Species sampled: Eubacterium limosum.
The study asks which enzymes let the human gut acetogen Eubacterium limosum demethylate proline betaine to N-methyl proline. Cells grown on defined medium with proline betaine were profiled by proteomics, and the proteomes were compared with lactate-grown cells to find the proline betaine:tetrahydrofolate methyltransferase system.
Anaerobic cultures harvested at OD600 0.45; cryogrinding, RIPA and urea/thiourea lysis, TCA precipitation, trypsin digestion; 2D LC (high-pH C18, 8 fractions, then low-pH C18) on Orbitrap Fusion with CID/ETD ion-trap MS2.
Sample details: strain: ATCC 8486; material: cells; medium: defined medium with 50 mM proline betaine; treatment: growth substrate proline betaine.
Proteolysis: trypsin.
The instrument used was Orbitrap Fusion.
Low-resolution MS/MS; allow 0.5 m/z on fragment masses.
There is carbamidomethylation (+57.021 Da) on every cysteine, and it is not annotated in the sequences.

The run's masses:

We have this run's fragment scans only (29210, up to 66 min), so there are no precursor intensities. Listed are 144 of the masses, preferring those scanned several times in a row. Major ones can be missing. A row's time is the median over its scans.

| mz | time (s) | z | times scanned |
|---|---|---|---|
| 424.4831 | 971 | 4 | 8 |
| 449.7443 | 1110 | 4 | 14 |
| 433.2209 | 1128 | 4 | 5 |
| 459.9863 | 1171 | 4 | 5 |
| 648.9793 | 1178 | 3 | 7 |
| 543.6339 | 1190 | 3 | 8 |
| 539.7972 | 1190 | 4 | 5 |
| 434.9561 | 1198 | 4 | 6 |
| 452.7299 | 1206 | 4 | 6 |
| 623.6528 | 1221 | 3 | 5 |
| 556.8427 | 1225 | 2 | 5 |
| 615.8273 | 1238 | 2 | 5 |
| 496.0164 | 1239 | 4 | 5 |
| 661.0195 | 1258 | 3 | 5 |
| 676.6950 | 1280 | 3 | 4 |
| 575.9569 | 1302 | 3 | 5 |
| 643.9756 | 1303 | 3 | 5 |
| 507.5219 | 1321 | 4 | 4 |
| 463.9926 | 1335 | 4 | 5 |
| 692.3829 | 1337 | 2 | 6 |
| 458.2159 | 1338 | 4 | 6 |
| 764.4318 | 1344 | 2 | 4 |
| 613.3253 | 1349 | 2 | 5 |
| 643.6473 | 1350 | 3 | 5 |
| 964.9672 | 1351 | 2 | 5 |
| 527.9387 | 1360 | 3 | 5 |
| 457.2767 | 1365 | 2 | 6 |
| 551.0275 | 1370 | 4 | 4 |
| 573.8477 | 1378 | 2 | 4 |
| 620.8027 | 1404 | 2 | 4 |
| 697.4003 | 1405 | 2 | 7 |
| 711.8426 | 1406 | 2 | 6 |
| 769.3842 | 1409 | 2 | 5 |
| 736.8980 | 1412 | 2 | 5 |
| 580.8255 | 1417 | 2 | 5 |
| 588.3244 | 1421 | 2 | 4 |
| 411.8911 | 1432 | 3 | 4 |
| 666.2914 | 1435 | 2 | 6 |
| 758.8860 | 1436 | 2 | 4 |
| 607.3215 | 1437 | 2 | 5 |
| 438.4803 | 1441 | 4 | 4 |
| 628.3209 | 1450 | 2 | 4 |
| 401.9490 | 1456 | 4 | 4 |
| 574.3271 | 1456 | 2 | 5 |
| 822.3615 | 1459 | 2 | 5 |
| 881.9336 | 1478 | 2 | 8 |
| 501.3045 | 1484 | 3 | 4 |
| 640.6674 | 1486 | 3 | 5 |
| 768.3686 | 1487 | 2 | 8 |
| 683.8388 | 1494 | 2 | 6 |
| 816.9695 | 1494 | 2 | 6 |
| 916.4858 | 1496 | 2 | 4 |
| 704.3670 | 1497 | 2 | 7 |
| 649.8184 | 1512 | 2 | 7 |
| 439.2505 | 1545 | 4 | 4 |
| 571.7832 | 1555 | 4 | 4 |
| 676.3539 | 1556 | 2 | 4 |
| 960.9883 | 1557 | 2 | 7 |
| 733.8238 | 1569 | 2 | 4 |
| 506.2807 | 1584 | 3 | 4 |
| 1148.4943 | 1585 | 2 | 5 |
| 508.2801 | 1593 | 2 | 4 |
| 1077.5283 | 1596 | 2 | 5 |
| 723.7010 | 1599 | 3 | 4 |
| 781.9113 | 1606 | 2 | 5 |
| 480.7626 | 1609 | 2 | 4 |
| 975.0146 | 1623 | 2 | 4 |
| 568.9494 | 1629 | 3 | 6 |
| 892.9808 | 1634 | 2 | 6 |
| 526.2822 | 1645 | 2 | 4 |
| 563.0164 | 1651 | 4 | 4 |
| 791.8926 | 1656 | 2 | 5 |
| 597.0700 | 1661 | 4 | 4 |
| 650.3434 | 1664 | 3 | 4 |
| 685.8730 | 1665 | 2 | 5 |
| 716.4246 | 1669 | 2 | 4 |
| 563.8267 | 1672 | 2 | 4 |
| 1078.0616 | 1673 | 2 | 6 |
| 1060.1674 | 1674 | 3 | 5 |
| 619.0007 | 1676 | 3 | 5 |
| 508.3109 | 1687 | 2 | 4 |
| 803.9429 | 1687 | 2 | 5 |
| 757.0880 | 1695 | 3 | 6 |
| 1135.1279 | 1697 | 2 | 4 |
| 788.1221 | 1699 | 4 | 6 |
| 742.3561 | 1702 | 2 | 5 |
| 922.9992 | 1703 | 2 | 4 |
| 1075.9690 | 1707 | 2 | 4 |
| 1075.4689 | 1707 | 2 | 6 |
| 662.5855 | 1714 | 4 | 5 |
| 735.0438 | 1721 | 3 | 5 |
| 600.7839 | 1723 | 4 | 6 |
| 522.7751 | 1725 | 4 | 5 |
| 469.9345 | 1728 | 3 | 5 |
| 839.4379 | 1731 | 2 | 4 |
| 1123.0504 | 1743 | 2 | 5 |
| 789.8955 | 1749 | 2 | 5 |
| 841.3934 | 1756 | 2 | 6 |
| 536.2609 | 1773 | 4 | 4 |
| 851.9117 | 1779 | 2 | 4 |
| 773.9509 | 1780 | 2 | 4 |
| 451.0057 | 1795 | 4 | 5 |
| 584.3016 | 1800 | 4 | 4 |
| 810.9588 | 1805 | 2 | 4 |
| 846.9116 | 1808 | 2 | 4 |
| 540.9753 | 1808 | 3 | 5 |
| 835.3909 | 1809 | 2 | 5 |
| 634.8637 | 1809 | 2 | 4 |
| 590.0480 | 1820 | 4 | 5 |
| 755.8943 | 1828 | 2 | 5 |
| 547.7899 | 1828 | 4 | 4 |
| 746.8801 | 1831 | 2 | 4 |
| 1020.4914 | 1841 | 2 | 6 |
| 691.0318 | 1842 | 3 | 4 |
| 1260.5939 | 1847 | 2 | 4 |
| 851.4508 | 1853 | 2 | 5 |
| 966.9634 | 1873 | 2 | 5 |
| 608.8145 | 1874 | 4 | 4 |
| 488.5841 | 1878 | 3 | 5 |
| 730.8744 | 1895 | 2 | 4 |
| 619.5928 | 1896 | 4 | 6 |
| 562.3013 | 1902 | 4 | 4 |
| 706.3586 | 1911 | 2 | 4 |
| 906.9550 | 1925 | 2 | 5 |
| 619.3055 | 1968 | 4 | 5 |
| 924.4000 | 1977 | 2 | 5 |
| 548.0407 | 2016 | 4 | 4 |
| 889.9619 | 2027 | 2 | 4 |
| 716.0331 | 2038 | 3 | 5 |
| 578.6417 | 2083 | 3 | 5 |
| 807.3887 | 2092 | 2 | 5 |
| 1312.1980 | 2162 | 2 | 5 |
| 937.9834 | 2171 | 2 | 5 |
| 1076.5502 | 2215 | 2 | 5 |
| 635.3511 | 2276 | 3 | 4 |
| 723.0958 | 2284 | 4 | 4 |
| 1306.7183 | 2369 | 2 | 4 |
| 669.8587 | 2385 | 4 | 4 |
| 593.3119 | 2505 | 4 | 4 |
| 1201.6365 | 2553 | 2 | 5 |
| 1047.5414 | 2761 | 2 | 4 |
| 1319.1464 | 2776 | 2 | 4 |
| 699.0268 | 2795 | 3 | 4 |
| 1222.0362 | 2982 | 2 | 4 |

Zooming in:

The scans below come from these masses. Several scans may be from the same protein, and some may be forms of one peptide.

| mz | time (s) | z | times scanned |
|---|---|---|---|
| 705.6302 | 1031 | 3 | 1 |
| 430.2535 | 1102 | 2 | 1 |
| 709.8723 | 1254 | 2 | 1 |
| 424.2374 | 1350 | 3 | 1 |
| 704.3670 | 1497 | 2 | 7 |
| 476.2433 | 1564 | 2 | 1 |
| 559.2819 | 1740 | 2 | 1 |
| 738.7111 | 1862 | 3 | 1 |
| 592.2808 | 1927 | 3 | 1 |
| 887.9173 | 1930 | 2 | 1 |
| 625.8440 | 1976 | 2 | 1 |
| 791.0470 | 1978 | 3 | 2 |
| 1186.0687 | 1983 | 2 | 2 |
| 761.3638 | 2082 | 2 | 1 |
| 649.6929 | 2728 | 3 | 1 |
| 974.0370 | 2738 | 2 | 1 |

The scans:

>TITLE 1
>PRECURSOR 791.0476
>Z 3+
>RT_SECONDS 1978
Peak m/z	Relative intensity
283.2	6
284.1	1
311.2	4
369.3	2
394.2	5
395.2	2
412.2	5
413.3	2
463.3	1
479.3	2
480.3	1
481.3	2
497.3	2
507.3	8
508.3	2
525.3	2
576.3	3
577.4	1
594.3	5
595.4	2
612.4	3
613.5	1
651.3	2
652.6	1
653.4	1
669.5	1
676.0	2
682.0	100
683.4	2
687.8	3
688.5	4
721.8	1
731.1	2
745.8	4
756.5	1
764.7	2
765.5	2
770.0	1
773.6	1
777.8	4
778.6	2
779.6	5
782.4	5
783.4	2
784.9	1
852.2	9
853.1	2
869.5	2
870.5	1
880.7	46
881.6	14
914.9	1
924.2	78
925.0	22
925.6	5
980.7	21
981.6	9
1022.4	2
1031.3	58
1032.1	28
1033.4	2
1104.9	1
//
Peak annotations:
683.4: y6
688.5: y12^2
852.2: y15^2
880.7: y16^2
924.2: y17^2
980.7: y18^2
1031.3: y19^2
311.2: b2
412.2: b3
525.3: b4
612.4: b5
394.2: b3-H2O
507.3: b4-H2O
594.3: b5-H2O
782.4: b7-H2O
283.2: a2
395.2: b3-H2O iso1
413.3: b3 iso1
508.3: b4-H2O iso1
595.4: b5-H2O iso1
613.5: b5 iso1
783.4: b7-H2O iso1
Peptide call: YFTISGMPVASGQYWNSLHGR
Estimated confidence: confident, 99%

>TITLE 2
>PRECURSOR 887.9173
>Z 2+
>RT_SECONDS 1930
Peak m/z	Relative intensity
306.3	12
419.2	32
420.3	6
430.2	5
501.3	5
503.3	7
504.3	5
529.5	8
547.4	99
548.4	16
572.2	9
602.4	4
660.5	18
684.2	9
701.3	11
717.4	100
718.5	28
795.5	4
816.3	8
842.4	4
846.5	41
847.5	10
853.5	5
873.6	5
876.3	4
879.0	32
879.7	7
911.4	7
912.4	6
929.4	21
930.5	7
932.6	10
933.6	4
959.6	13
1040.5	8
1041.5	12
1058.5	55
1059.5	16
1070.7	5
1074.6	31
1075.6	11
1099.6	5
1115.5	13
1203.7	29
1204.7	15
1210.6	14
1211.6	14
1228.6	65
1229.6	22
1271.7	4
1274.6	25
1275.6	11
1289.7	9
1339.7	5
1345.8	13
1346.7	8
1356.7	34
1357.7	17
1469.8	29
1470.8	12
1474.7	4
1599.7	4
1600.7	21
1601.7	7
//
Peak annotations:
306.3: y2
419.2: y3
547.4: y4
660.5: y5
717.4: y6
846.5: y7
959.6: y8
1074.6: y9
1203.7: y10
602.4: y10^2
1274.6: y11
1345.8: y12
1474.7: y13
795.5: y14^2
430.2: b4
501.3: b5
572.2: b6
701.3: b7
816.3: b8
929.4: b9
1058.5: b10
1115.5: b11
1228.6: b12
1356.7: b13
1469.8: b14
1600.7: b15
684.2: b7-NH3
911.4: b9-H2O
1040.5: b10-H2O
1041.5: b10-NH3
1210.6: b12-H2O
1211.6: b12-NH3
1339.7: b13-NH3
879.0: p-H2O^2
420.3: y3 iso1
548.4: y4 iso1
718.5: y6 iso1
847.5: y7 iso1
930.5: b9 iso1
1059.5: b10 iso1
1075.6: y9 iso1
1204.7: y10 iso1
1229.6: b12 iso1
1275.6: y11 iso1
1346.7: y12 iso1
1357.7: b13 iso1
1470.8: b14 iso1
1601.7: b15 iso1
Peptide call: NADEAAEDLEGLQIMR
Estimated confidence: confident, 99%

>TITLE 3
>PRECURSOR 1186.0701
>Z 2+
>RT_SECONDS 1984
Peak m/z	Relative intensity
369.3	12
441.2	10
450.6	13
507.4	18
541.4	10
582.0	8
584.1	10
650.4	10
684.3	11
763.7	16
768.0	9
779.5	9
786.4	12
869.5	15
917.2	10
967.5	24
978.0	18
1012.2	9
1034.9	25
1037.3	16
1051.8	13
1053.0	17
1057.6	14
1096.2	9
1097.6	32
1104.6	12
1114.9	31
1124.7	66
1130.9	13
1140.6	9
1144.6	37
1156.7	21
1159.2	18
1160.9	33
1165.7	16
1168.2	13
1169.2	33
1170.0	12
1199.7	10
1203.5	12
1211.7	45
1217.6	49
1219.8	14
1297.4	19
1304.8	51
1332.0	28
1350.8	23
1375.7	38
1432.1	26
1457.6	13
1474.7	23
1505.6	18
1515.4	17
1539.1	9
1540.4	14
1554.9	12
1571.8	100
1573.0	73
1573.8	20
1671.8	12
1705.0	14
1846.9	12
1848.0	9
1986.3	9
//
Peak annotations:
369.3: y3
869.5: y7
1217.6: y10
1304.8: y11
1375.7: y12
1474.7: y13
1571.8: y14
786.4: y14^2
1846.9: y17
1104.6: y20^2
1211.7: b12
1199.7: y10-H2O
1554.9: y14-NH3
507.4: b4-H2O
1671.8: b15-NH3
1848.0: y17 iso1
Peptide call: YFTISGMPVASGQYWNSLHGR
Estimated confidence: confident, 99%

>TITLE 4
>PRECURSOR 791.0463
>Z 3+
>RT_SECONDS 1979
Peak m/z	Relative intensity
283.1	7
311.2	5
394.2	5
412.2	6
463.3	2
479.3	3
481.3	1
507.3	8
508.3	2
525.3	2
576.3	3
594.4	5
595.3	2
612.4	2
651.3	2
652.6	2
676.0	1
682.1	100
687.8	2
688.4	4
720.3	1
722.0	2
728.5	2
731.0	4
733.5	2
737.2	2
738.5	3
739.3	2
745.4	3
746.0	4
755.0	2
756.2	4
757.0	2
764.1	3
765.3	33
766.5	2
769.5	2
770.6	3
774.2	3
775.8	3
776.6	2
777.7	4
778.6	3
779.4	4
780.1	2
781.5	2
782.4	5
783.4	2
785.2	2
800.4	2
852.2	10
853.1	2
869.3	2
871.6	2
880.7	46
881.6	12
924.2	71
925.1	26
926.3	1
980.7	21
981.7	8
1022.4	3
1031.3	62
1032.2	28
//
Same precursor as scan 1 and at about the same time. Shared peaks include scan 1's b3, b5, y12^2, y15^2, y16^2, y17^2, y18^2 and y19^2.
Peak annotations:
688.4: y12^2
852.2: y15^2
880.7: y16^2
924.2: y17^2
980.7: y18^2
1031.3: y19^2
311.2: b2
412.2: b3
612.4: b5
394.2: b3-H2O
507.3: b4-H2O
594.4: b5-H2O
782.4: b7-H2O
283.1: a2
508.3: b4-H2O iso1
595.3: b5-H2O iso1
783.4: b7-H2O iso1
Peptide call: YFTISGMPVASGQYWNSLHGR
Estimated confidence: confident, 99%

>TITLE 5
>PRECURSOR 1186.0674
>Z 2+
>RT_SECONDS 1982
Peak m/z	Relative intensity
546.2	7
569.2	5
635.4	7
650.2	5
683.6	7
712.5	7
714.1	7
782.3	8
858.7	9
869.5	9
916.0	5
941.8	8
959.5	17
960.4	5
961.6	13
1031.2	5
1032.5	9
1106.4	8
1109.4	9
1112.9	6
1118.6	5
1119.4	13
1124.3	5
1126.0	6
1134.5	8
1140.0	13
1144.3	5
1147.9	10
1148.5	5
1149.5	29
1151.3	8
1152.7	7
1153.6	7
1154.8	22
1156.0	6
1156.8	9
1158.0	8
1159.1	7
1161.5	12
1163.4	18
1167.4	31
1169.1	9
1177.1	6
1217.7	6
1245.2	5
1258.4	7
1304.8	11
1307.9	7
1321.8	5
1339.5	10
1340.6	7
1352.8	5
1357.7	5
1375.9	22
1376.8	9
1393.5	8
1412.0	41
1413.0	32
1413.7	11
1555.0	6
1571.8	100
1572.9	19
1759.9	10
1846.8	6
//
Same precursor as scan 3 and at about the same time. Shared peaks include scan 3's y7, y10, y11, y12, y14 and y17.
Peak annotations:
569.2: y5
683.6: y6
869.5: y7
1032.5: y8
1217.7: y10
1304.8: y11
1375.9: y12
1571.8: y14
1759.9: y16
1846.8: y17
1031.2: y19^2
1154.8: b11
1339.5: b13
1357.7: y12-H2O
1555.0: y14-NH3
782.3: b7-H2O
1321.8: b13-H2O
1177.1: p-H2O^2
1156.0: b11 iso1
1340.6: b13 iso1
1376.8: y12 iso1
1572.9: y14 iso1
Peptide call: YFTISGMPVASGQYWNSLHGR
Estimated confidence: confident, 99%

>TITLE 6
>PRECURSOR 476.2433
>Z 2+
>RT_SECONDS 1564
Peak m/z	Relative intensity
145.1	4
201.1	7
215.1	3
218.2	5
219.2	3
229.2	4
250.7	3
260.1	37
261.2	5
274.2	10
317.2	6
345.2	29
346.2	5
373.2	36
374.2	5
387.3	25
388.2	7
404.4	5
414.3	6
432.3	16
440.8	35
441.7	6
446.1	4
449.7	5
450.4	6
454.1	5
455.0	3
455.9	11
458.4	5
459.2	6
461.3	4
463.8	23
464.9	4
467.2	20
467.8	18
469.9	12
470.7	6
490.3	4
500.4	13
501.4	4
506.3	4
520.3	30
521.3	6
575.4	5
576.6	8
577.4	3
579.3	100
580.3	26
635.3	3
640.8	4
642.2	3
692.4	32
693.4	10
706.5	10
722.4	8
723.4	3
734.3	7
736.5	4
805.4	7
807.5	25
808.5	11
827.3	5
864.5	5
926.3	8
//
Peak annotations:
218.2: y2
317.2: y3
432.3: y4
579.3: y5
692.4: y6
807.5: y7
864.5: y8
145.1: b2
260.1: b3
373.2: b4
520.3: b5
635.3: b6
734.3: b7
805.4: b8
201.1: y2-NH3
414.3: y4-H2O
345.2: a4
467.2: p-H2O^2
374.2: b4 iso1
521.3: b5 iso1
580.3: y5 iso1
693.4: y6 iso1
808.5: y7 iso1
Peptide call: SGDIFDVAK
Estimated confidence: confident, 99%

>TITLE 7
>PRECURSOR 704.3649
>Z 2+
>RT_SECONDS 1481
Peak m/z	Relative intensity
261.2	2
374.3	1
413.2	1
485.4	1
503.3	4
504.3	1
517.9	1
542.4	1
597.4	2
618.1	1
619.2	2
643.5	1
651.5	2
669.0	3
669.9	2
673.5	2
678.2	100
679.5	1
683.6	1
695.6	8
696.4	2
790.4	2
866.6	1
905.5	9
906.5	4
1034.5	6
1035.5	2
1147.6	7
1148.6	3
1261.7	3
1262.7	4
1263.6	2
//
Peak annotations:
261.2: y2
374.3: y3
503.3: y4
905.5: b9
1034.5: b10
1147.6: b11
1261.7: b12
695.6: p-H2O^2
504.3: y4 iso1
906.5: b9 iso1
1035.5: b10 iso1
1148.6: b11 iso1
Peptide call: RGGLSATFDELNK
Estimated confidence: confident, 99%

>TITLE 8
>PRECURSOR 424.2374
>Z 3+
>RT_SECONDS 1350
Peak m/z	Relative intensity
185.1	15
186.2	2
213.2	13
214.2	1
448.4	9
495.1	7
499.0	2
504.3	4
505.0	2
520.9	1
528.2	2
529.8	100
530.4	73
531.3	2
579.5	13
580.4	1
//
Peak annotations:
530.4: y6
448.4: y9^2
529.8: y10^2
579.5: y11^2
213.2: b2
504.3: b10-H2O^2
185.1: a2
531.3: y6 iso1
Peptide call: IVYPMHGAGVVK
Estimated confidence: fairly confident, 90%

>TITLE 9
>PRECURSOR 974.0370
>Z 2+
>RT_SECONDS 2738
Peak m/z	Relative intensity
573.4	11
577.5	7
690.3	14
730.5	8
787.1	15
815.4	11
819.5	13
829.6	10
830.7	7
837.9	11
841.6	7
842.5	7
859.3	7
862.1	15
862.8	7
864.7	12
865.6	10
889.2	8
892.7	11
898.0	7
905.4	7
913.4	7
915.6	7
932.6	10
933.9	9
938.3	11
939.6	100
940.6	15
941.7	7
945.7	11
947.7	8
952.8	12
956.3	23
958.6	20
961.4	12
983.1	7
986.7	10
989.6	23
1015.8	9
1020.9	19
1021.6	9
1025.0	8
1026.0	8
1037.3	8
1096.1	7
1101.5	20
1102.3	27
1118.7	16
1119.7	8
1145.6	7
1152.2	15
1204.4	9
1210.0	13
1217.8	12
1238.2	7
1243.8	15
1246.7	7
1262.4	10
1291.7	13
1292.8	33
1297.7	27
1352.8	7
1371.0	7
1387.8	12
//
Peak annotations:
577.5: y5
690.3: y6
819.5: y7
932.6: y8
989.6: y9
1118.7: y10
1217.8: y11
1387.8: y13
889.2: y16^2
730.5: b7
829.6: b8
958.6: b9
1352.8: b13-H2O
830.7: b8 iso1
1119.7: y10 iso1
Peptide call: VAFIEGLVEGLELDLTTK
Estimated confidence: confident, 99%

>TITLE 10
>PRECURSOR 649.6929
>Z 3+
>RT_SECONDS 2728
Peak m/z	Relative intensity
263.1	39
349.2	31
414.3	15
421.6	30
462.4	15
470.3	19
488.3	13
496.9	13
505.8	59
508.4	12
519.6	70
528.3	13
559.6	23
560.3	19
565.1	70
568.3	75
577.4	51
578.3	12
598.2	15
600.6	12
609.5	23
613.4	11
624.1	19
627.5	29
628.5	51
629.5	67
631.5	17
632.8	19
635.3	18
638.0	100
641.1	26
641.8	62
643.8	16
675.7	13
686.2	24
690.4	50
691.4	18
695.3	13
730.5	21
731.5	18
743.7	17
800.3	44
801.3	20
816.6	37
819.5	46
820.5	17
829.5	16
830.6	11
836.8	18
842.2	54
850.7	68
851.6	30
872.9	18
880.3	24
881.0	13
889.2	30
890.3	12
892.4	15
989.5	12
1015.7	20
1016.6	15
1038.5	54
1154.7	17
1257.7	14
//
Same neutral mass as scan 9, in a different charge state and at about the same time. The peaks in common include scan 9's b7, b8, y5, y6, y7, y9 and y16^2.
Peak annotations:
349.2: y3
462.4: y4
577.4: y5
690.4: y6
819.5: y7
989.5: y9
609.5: y11^2
889.2: y16^2
730.5: b7
829.5: b8
1015.7: b10
508.4: b10^2
565.1: b11^2
1257.7: b12
629.5: b12^2
743.7: b14^2
800.3: b15^2
850.7: b16^2
643.8: p-H2O^3
578.3: y5 iso1
691.4: y6 iso1
820.5: y7 iso1
1016.6: b10 iso1
Peptide call: VAFIEGLVEGLELDLTTK
Estimated confidence: confident, 99%

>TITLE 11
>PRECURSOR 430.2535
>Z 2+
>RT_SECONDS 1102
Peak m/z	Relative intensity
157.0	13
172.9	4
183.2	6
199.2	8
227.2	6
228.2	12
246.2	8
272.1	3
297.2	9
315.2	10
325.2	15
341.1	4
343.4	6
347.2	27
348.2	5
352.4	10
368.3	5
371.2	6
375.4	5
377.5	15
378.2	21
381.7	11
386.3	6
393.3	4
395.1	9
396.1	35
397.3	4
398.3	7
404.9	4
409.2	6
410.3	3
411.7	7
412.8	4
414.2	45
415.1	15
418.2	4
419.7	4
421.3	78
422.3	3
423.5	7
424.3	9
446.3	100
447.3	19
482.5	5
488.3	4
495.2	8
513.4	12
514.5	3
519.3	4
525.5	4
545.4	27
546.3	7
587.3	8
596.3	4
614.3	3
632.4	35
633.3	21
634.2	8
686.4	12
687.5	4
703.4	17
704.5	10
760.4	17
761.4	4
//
Peak annotations:
246.2: y2
347.2: y3
446.3: y4
545.4: y5
632.4: y6
703.4: y7
352.4: y7^2
760.4: y8
157.0: b2
228.2: b3
315.2: b4
414.2: b5
513.4: b6
686.4: y7-NH3
297.2: b4-H2O
495.2: b6-H2O
596.3: b7-H2O
386.3: a5
421.3: p-H2O^2
415.1: b5 iso1
447.3: y4 iso1
514.5: b6 iso1
546.3: y5 iso1
687.5: y7-NH3 iso1
761.4: y8 iso1
Peptide call: VGASVVTAR
Estimated confidence: confident, 99%

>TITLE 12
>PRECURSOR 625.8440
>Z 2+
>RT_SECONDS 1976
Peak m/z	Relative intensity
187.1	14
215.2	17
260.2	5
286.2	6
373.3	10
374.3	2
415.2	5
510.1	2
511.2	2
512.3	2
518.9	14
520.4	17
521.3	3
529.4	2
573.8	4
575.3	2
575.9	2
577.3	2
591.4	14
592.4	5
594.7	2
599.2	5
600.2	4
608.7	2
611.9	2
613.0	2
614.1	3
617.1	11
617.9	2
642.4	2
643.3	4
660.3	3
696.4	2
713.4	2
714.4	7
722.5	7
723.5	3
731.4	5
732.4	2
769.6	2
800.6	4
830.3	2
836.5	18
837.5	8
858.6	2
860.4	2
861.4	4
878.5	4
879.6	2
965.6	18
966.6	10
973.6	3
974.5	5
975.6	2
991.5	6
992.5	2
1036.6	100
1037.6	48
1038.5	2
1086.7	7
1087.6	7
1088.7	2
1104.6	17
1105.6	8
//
Peak annotations:
260.2: y2
373.3: y3
520.4: y4
591.4: y5
722.5: y6
836.5: y7
965.6: y8
1036.6: y9
518.9: y9^2
215.2: b2
286.2: b3
415.2: b4
529.4: b5
660.3: b6
731.4: b7
878.5: b8
991.5: b9
1104.6: b10
512.3: b5-NH3
642.4: b6-H2O
643.3: b6-NH3
713.4: b7-H2O
714.4: b7-NH3
860.4: b8-H2O
861.4: b8-NH3
973.6: b9-H2O
974.5: b9-NH3
1086.7: b10-H2O
187.1: a2
617.1: p-H2O^2
374.3: y3 iso1
521.3: y4 iso1
592.4: y5 iso1
723.5: y6 iso1
732.4: b7 iso1
837.5: y7 iso1
879.6: b8 iso1
966.6: y8 iso1
975.6: b9-NH3 iso1
992.5: b9 iso1
1037.6: y9 iso1
1105.6: b10 iso1
Peptide call: TLAENMAFLIK
Estimated confidence: confident, 99%

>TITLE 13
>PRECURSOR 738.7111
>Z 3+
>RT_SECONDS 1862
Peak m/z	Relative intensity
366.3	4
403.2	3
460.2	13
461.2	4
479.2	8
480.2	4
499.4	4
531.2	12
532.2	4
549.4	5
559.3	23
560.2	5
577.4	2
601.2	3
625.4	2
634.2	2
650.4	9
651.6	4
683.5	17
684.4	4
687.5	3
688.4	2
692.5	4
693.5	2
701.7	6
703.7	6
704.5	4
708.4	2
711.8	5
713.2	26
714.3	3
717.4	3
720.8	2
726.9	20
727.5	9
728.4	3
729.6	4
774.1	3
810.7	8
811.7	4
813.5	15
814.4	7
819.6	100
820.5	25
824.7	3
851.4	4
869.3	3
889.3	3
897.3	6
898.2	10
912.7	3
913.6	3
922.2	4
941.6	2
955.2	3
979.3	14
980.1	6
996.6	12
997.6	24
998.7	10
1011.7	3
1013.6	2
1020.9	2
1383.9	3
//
Peak annotations:
549.4: y4
650.4: y5
813.5: y6
1013.6: y8
819.6: y13^2
979.3: y16^2
577.4: b5
531.2: y4-H2O
996.6: y8-NH3
810.7: y13-H2O^2
403.2: b3-H2O
460.2: b4-H2O
559.3: b5-H2O
532.2: y4-H2O iso1
651.6: y5 iso1
814.4: y6 iso1
Peptide call: EQYGVPLREETVYTNFIR
Estimated confidence: confident, 99%

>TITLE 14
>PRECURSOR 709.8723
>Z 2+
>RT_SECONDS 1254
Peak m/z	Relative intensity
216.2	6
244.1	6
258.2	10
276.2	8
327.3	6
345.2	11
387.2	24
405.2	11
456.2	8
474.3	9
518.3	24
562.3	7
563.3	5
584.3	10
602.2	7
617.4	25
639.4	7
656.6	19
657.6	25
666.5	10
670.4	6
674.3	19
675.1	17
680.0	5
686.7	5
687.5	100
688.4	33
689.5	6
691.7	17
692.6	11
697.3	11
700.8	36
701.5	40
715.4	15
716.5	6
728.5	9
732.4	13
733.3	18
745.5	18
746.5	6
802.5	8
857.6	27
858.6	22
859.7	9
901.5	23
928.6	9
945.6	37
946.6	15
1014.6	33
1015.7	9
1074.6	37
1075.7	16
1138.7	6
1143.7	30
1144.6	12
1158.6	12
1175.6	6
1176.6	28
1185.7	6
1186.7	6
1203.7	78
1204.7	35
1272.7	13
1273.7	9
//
Peak annotations:
276.2: y2
405.2: y3
518.3: y4
617.4: y5
745.5: y6
858.6: y7
945.6: y8
1074.6: y9
1203.7: y10
666.5: y11^2
216.2: b2
345.2: b3
474.3: b4
674.3: b6
802.5: b7
901.5: b8
1014.6: b9
1143.7: b10
1272.7: b11
258.2: y2-H2O
387.2: y3-H2O
728.5: y6-NH3
928.6: y8-NH3
1185.7: y10-H2O
327.3: b3-H2O
456.2: b4-H2O
700.8: p-H2O^2
746.5: y6 iso1
859.7: y7 iso1
946.6: y8 iso1
1015.7: b9 iso1
1075.7: y9 iso1
1144.6: b10 iso1
1204.7: y10 iso1
1273.7: b11 iso1
Peptide call: SKEESLQVIEEK
Estimated confidence: confident, 99%

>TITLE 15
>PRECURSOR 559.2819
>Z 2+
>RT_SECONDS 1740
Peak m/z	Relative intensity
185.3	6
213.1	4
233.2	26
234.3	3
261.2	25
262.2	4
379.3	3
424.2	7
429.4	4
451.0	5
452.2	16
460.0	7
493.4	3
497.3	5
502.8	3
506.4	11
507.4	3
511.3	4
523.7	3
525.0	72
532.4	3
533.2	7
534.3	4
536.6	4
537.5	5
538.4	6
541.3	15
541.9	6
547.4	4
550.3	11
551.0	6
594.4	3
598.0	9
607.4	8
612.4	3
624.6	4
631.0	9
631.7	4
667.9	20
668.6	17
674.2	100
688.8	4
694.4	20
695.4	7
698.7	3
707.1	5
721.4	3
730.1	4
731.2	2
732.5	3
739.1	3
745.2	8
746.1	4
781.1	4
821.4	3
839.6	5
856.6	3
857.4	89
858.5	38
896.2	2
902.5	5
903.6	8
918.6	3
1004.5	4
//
Peak annotations:
506.4: y4
607.4: y5
694.4: y6
857.4: y7
1004.5: y8
502.8: y8^2
261.2: b2
424.2: b3
511.3: b4
612.4: b5
856.6: b7
594.4: b5-H2O
233.2: a2
550.3: p-H2O^2
507.4: y4 iso1
695.4: y6 iso1
858.5: y7 iso1
Peptide call: LFYSTPFDK
Estimated confidence: confident, 99%

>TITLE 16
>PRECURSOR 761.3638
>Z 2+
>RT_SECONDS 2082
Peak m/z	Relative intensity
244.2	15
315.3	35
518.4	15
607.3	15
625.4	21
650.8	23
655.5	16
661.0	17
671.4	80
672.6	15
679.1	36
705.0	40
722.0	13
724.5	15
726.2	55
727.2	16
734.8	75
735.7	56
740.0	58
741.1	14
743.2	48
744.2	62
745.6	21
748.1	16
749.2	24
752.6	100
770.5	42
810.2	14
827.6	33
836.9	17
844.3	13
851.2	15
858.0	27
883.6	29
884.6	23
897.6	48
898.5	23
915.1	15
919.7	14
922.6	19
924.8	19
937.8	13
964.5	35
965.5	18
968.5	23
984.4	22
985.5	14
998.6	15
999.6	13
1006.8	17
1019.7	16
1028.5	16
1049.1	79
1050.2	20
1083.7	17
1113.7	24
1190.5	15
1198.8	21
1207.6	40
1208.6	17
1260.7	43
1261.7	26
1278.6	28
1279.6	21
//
Peak annotations:
315.3: y3
671.4: y6
770.5: y7
883.6: y8
998.6: y9
1113.7: y10
1260.7: y11
1207.6: b10
1278.6: b11
1190.5: b10-NH3
244.2: b2-H2O or y2
752.6: p-H2O^2
672.6: y6 iso1
1208.6: b10 iso1
1261.7: y11 iso1
1279.6: b11 iso1
Peptide call: CTFDDLVNEIAPK
Estimated confidence: confident, 99%

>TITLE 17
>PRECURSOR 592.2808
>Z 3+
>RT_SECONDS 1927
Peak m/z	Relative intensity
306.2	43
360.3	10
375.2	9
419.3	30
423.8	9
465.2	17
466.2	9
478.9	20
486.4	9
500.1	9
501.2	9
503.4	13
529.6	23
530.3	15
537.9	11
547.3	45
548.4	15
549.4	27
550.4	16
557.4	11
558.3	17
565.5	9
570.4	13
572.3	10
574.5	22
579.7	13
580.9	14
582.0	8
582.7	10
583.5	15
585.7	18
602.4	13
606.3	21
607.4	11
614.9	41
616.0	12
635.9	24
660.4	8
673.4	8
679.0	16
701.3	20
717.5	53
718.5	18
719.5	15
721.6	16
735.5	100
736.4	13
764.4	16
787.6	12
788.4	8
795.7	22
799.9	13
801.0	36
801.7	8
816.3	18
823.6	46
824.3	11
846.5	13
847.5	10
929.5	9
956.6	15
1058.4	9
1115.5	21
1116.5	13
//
The same neutral mass as scan 2, in a different charge state and at about the same time. The peaks in common include scan 2's y2, y3, y4, y5, y6, y7, y10^2 and y14^2.
Peak annotations:
306.2: y2
419.3: y3
547.3: y4
660.4: y5
717.5: y6
846.5: y7
423.8: y7^2
537.9: y9^2
602.4: y10^2
673.4: y12^2
795.7: y14^2
572.3: b6
701.3: b7
816.3: b8
929.5: b9
465.2: b9^2
1058.4: b10
1115.5: b11
558.3: b11^2
614.9: b12^2
679.0: b13^2
735.5: b14^2
801.0: b15^2
549.4: b11-H2O^2
548.4: y4 iso1
718.5: y6 iso1
1116.5: b11 iso1
Peptide call: NADEAAEDLEGLQIMR
Estimated confidence: confident, 99%

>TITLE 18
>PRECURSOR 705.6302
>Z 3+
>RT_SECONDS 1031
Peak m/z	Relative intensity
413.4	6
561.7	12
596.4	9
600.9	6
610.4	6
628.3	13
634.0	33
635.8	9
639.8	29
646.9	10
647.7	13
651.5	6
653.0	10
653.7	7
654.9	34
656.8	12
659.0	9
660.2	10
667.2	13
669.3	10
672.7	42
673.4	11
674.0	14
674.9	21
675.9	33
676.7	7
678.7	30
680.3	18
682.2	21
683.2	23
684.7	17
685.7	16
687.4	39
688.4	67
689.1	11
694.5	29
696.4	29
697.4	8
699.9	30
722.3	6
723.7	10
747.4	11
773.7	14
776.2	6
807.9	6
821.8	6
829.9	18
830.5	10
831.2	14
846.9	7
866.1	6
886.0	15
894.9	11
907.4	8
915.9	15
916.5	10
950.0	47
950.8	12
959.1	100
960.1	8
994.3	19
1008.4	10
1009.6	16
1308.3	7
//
Peak annotations:
776.2: y6
561.7: y9^2
773.7: y13^2
829.9: y14^2
959.1: y16^2
639.8: y16^3
1008.4: y17^2
672.7: y17^3
994.3: b9
915.9: b16^2
656.8: b17^3
950.0: y16-H2O^2
699.9: p-H2O^3
Peptide call: VVEELTHGEGCQCGHHHE
Estimated confidence: confident, 99%

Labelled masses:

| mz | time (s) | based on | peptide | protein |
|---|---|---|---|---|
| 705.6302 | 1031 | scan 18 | VVEELTHGEGCQCGHHHE | Transcriptional regulator (A0ABT5UKZ1) |
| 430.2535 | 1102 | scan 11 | VGASVVTAR | Flavodoxin family protein (A0AAC9QUH4) |
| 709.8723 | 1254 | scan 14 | SKEESLQVIEEK | CarD family transcriptional regulator (A0A1H0R952) |
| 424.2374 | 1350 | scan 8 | IVYPMHGAGVVK | CarD family transcriptional regulator (A0A1H0R952) |
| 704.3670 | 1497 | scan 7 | RGGLSATFDELNK | Flavodoxin family protein (A0AAC9QUH4) |
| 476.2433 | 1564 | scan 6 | SGDIFDVAK | CarD family transcriptional regulator (A0A1H0R952) |
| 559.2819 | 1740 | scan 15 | LFYSTPFDK | Flavodoxin family protein (A0AAC9QUH4) |
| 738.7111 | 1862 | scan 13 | EQYGVPLREETVYTNFIR | Flavodoxin family protein (A0AAC9QUH4) |
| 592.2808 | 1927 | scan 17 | NADEAAEDLEGLQIMR | Flavodoxin family protein (A0AAC9QUH4) |
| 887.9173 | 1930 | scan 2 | NADEAAEDLEGLQIMR | Flavodoxin family protein (A0AAC9QUH4) |
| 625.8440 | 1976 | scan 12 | TLAENMAFLIK | Flavodoxin family protein (A0AAC9QUH4) |
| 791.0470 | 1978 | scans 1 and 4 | YFTISGMPVASGQYWNSLHGR | Flavodoxin family protein (A0AAC9QUH4) |
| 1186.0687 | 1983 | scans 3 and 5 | YFTISGMPVASGQYWNSLHGR | Flavodoxin family protein (A0AAC9QUH4) |
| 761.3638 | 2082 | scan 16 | CTFDDLVNEIAPK | Flavodoxin family protein (A0AAC9QUH4) |
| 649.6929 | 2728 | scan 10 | VAFIEGLVEGLELDLTTK | Transcriptional regulator (A0ABT5UKZ1) |
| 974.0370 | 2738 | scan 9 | VAFIEGLVEGLELDLTTK | Transcriptional regulator (A0ABT5UKZ1) |

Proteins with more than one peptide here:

- Scans 1, 2, 3, 4, 5, 7, 11, 12, 13, 15, 16 and 17: 8 peptides of Flavodoxin family protein (B2M23_09710, A0AAC9QUH4). These scans cover residues 59-71, 100-108, 112-181 and 188-205 of its 205 residues.
- Scans 6, 8 and 14: 3 peptides of CarD family transcriptional regulator (B2M23_01305, A0A1H0R952). These scans cover residues 8-19, 97-105 and 145-156 of its 157 residues.
- Scans 9, 10 and 18: 2 peptides of Transcriptional regulator (PTZ04_04810, A0ABT5UKZ1). These scans cover residues 10-27 and 136-153 of its 153 residues.